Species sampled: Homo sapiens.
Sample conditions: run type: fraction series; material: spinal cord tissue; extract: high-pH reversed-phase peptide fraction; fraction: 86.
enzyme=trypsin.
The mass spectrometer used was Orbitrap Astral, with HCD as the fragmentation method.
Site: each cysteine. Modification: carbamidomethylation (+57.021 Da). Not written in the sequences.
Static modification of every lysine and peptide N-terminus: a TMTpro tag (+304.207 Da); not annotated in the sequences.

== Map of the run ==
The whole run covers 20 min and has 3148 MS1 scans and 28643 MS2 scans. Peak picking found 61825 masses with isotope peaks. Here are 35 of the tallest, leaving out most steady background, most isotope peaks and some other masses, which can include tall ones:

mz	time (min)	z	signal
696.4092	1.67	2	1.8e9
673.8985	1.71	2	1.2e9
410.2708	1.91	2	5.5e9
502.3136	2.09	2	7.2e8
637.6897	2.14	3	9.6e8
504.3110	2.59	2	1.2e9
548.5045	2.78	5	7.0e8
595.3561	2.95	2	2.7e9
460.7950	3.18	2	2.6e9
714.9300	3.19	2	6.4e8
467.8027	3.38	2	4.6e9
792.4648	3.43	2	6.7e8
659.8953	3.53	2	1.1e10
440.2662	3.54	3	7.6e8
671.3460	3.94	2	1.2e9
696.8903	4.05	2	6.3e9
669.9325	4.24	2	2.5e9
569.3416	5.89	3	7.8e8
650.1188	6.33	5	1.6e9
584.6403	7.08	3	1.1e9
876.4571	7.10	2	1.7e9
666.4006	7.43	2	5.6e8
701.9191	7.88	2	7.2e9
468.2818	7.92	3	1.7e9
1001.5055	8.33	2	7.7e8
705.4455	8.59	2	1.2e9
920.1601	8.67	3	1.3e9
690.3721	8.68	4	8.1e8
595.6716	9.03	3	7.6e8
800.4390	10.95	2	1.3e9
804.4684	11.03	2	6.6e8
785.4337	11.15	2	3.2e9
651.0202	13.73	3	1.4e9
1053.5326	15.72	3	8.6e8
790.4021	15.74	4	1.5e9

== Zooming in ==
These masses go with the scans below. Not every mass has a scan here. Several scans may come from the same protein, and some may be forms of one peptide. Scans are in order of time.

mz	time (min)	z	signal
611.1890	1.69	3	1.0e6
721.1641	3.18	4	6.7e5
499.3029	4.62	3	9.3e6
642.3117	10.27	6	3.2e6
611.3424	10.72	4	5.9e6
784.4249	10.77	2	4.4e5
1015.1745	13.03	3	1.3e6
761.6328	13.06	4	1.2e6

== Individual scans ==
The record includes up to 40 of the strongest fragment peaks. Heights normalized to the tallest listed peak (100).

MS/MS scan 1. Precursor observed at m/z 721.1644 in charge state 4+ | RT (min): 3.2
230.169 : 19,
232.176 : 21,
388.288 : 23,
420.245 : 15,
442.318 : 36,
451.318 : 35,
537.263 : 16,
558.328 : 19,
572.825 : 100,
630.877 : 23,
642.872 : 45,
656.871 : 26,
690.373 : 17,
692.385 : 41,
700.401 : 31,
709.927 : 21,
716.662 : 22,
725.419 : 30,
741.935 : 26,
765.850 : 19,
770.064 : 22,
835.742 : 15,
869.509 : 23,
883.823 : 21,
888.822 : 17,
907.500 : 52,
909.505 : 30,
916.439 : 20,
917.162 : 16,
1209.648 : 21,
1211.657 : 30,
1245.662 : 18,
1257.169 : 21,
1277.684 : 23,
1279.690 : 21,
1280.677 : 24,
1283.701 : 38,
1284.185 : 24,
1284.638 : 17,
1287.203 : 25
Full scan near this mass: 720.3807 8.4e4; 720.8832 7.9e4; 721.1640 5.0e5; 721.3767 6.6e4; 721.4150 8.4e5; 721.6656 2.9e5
Fragment ions:
  420.245 b1
  442.318 y2++
  451.318 y1
  572.825 b4++
  656.871 b6++
  692.385 b7++
  700.401 y7++
  716.662 precursor-H2O++++
  741.935 b8++
  869.509 y11++
Shortlist:
1. DKYEPAAVSEQGDKK, 99%
Protein: Sodium/potassium-transporting ATPase subunit alpha-1 (ATP1A1, P05023)

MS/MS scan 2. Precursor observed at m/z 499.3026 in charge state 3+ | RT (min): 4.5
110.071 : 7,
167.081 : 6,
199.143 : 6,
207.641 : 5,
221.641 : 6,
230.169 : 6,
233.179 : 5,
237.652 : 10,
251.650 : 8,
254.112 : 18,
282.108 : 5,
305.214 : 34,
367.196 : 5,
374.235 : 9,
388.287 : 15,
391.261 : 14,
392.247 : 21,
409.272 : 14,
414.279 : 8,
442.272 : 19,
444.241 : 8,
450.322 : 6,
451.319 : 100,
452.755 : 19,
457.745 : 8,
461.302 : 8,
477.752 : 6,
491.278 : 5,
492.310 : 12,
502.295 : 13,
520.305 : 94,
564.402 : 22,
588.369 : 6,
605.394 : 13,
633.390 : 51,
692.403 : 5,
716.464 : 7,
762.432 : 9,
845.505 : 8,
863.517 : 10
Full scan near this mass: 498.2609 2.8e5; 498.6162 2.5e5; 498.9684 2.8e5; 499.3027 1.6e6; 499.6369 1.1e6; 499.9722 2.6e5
Fragment ions:
  305.214 tag ion
  392.247 b1
  451.319 y1
  492.310 a2
  502.295 b2-H2O
  520.305 b2
  564.402 y2
  605.394 a3
  633.390 b3
  716.464 y4-H2O
  762.432 b4
  845.505 y5-H2O
  863.517 y5
Shortlist:
1. SQLET[Dehydrated]SLK, 50%
2. SQLETS[Dehydrated]LK, 35%
Protein: Aflatoxin B1 aldehyde reductase member 2 (AKR7A2, O43488) (or a close relative)

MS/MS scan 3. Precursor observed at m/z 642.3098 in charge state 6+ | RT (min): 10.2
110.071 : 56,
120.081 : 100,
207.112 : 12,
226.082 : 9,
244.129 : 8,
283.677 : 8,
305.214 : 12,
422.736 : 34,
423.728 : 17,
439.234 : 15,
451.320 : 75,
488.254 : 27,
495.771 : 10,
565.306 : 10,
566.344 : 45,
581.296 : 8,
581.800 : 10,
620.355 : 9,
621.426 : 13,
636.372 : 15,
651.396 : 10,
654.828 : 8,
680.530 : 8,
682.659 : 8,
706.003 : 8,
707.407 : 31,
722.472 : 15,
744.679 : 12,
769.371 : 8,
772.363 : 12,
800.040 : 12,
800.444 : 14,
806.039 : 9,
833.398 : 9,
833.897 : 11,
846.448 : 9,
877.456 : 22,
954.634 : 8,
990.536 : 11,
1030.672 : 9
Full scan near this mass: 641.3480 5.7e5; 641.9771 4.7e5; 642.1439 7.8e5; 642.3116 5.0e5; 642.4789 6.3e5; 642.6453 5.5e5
Fragment ions:
  110.071 Imm-H
  120.081 Imm-F
  244.129 internal-SGV
  283.677 y2++
  305.214 tag ion
  422.736 b5++
  451.320 y1
  488.254 b6++
  566.344 y2
  581.296 b7++
  581.800 b7++ M+1
  636.372 b3
  654.828 b8++
  706.003 b15+++
  707.407 b4
  769.371 b10++
  800.444 y4
  833.398 b11++
  833.897 b11++ M+1
Shortlist:
1. MTVAHMWFDNQIHEADTTEN[Deamidated]QSGVSFDK picked at isotope +1, 40%
2. MTVAHMWFDNQIHEADTTENQSGVSFDK picked at isotope +2, 30%
3. MTVAHMWFDNQIHEADTTENQ[Deamidated]SGVSFDK picked at isotope +1, 10%
4. anything else, 20%
Protein: Sodium/potassium-transporting ATPase subunit alpha-1 (ATP1A1, P05023), if the peptide is right

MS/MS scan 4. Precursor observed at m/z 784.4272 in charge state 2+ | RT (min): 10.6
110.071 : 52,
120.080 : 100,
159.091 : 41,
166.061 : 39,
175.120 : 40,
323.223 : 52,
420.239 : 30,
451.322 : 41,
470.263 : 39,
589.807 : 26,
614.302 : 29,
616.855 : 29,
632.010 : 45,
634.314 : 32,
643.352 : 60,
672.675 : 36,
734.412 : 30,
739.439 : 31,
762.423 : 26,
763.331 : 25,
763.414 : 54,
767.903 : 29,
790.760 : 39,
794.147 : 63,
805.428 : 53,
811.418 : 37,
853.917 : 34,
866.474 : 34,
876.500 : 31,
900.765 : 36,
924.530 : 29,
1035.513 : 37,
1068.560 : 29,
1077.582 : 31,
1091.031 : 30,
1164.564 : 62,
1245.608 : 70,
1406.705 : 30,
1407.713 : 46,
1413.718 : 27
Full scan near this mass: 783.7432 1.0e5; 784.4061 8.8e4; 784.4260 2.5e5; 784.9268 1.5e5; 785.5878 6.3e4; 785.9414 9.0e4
Fragment ions:
  120.080 Imm-F
  175.120 y1
  763.414 b4
  805.428 y6
  876.500 b5
  1035.513 y8
  1164.564 y9
Shortlist:
1. VETELFPCLR, 99%
Protein: Aflatoxin B1 aldehyde reductase member 2 (AKR7A2, O43488) (or a close relative)

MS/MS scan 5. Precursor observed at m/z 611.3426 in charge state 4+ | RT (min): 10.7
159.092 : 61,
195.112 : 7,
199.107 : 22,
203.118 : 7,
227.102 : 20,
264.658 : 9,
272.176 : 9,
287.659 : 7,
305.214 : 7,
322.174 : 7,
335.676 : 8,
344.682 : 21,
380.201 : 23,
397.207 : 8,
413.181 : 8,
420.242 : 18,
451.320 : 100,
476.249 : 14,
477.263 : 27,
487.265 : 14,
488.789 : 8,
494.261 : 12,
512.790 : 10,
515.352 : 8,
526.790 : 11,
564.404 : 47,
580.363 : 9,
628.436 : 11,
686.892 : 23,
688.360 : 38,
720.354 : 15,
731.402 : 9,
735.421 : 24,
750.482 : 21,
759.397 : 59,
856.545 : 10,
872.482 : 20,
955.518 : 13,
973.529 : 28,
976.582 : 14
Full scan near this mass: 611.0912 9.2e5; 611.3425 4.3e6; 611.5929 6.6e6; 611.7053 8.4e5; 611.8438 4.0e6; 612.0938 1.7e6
Fragment ions:
  159.092 Imm-W
  195.112 internal-PP
  199.107 internal-TP
  227.102 internal-PE
  305.214 tag ion
  397.207 internal-PPTT
  413.181 internal-PEW
  420.242 b1
  451.320 y1
  477.263 b2
  488.789 y5++
  494.261 internal-PPPTT
  564.404 y2
  686.892 y9++
  688.360 b4
  731.402 a5
  735.421 y10++
  750.482 y3
  759.397 b5
  872.482 b6
  955.518 b7-H2O
  973.529 b7
  976.582 y5
Shortlist:
1. DGPNALTPPPTTPEWIK, 99%
Protein: Sodium/potassium-transporting ATPase subunit alpha-1 (ATP1A1, P05023)

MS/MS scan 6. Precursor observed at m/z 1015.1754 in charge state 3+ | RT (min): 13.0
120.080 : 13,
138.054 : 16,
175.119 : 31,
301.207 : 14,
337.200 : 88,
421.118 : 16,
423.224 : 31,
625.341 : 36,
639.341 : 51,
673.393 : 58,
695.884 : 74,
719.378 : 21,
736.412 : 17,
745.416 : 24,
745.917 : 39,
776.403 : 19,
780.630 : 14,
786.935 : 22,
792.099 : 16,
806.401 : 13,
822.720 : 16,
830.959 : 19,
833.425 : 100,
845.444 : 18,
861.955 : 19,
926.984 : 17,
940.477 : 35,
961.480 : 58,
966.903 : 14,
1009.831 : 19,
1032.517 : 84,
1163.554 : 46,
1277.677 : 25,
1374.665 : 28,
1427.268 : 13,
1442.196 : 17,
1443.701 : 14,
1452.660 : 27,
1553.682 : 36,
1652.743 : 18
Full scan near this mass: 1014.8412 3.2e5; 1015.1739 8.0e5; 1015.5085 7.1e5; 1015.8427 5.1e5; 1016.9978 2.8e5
Fragment ions:
  120.080 Imm-F
  175.119 y1
  337.200 b3++
  421.118 internal-CEM
  423.224 b5++
  639.341 b9++
  673.393 b3
  695.884 b10++
  719.378 y7
  736.412 b11-H2O++
  745.416 b11++
  745.917 b11++ M+1
  776.403 y8
  786.935 b12-H2O++
  833.425 y9
  845.444 b5
  940.477 b14++
  961.480 y10
  1032.517 y11
  1163.554 y12
  1277.677 b9
  1553.682 y15
  1652.743 y16
Shortlist:
1. RPN[Deamidated]GDIVGYLVTCEMAQGGGPATAFR picked at isotope +1, 90%
Protein: Integrin beta-4 (ITGB4, P16144)

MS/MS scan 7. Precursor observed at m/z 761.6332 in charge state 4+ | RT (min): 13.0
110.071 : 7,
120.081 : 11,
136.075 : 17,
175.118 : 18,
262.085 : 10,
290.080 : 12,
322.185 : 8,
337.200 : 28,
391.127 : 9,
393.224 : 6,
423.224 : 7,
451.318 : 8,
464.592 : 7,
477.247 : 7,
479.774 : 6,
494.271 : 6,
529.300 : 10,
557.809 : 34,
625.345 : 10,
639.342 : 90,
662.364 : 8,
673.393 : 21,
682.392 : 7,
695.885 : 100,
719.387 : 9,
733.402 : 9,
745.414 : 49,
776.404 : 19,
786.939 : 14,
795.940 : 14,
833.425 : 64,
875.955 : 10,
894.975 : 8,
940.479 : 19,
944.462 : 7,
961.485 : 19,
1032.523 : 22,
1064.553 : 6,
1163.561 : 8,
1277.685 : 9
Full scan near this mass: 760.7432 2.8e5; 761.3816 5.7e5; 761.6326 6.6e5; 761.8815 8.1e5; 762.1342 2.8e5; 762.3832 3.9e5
Fragment ions:
  120.081 Imm-F
  136.075 Imm-Y
  175.118 y1
  262.085 internal-TC
  290.080 internal-CE
  322.185 y2
  337.200 b3++
  391.127 internal-TCE
  393.224 y3
  423.224 b5++
  477.247 y4-NH3
  494.271 y4
  529.300 b7++
  557.809 b8++
  639.342 b9++
  662.364 y6
  673.393 b3
  695.885 b10++
  719.387 y7
  745.414 b11++
  776.404 y8
  786.939 b12-H2O++
  795.940 b12++
  833.425 y9
  875.955 b13++
  940.479 b14++
  944.462 y10-NH3
  961.485 y10
  1032.523 y11
  1163.561 y12
  1277.685 b9
Shortlist:
1. RPN[Deamidated]GDIVGYLVTCEMAQGGGPATAFR picked at isotope +1, 90%
Protein: Integrin beta-4 (ITGB4, P16144)

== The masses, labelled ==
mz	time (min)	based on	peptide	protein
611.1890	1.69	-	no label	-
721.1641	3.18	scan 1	DKYEPAAVSEQGDKK	ATP1A1
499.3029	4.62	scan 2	SQLET[Dehydrated]SLK (site uncertain)	AKR7A2 (or a close relative)
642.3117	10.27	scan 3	MTVAHMWFDNQIHEADTTEN[Deamidated]QSGVSFDK picked at isotope +1 (only a guess)	ATP1A1, if the peptide is right
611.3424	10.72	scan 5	DGPNALTPPPTTPEWIK	ATP1A1
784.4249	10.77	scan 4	VETELFPCLR	AKR7A2 (or a close relative)
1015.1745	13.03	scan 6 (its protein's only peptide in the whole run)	RPN[Deamidated]GDIVGYLVTCEMAQGGGPATAFR picked at isotope +1	ITGB4 (rests on one peptide)
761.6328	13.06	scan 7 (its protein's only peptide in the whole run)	RPN[Deamidated]GDIVGYLVTCEMAQGGGPATAFR picked at isotope +1	ITGB4 (rests on one peptide)

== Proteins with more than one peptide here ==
- Scans 1 and 5: 2 peptides of Sodium/potassium-transporting ATPase subunit alpha-1 (ATP1A1, P05023). These scans cover residues 8-22 and 75-91 of its 1023 residues. Scan 3 may belong here too.
- Scans 2 and 4: 2 peptides of Aflatoxin B1 aldehyde reductase member 2 (AKR7A2, O43488). These scans cover residues 121-128 and 207-216 of its 359 residues. Each could also come from a close relative.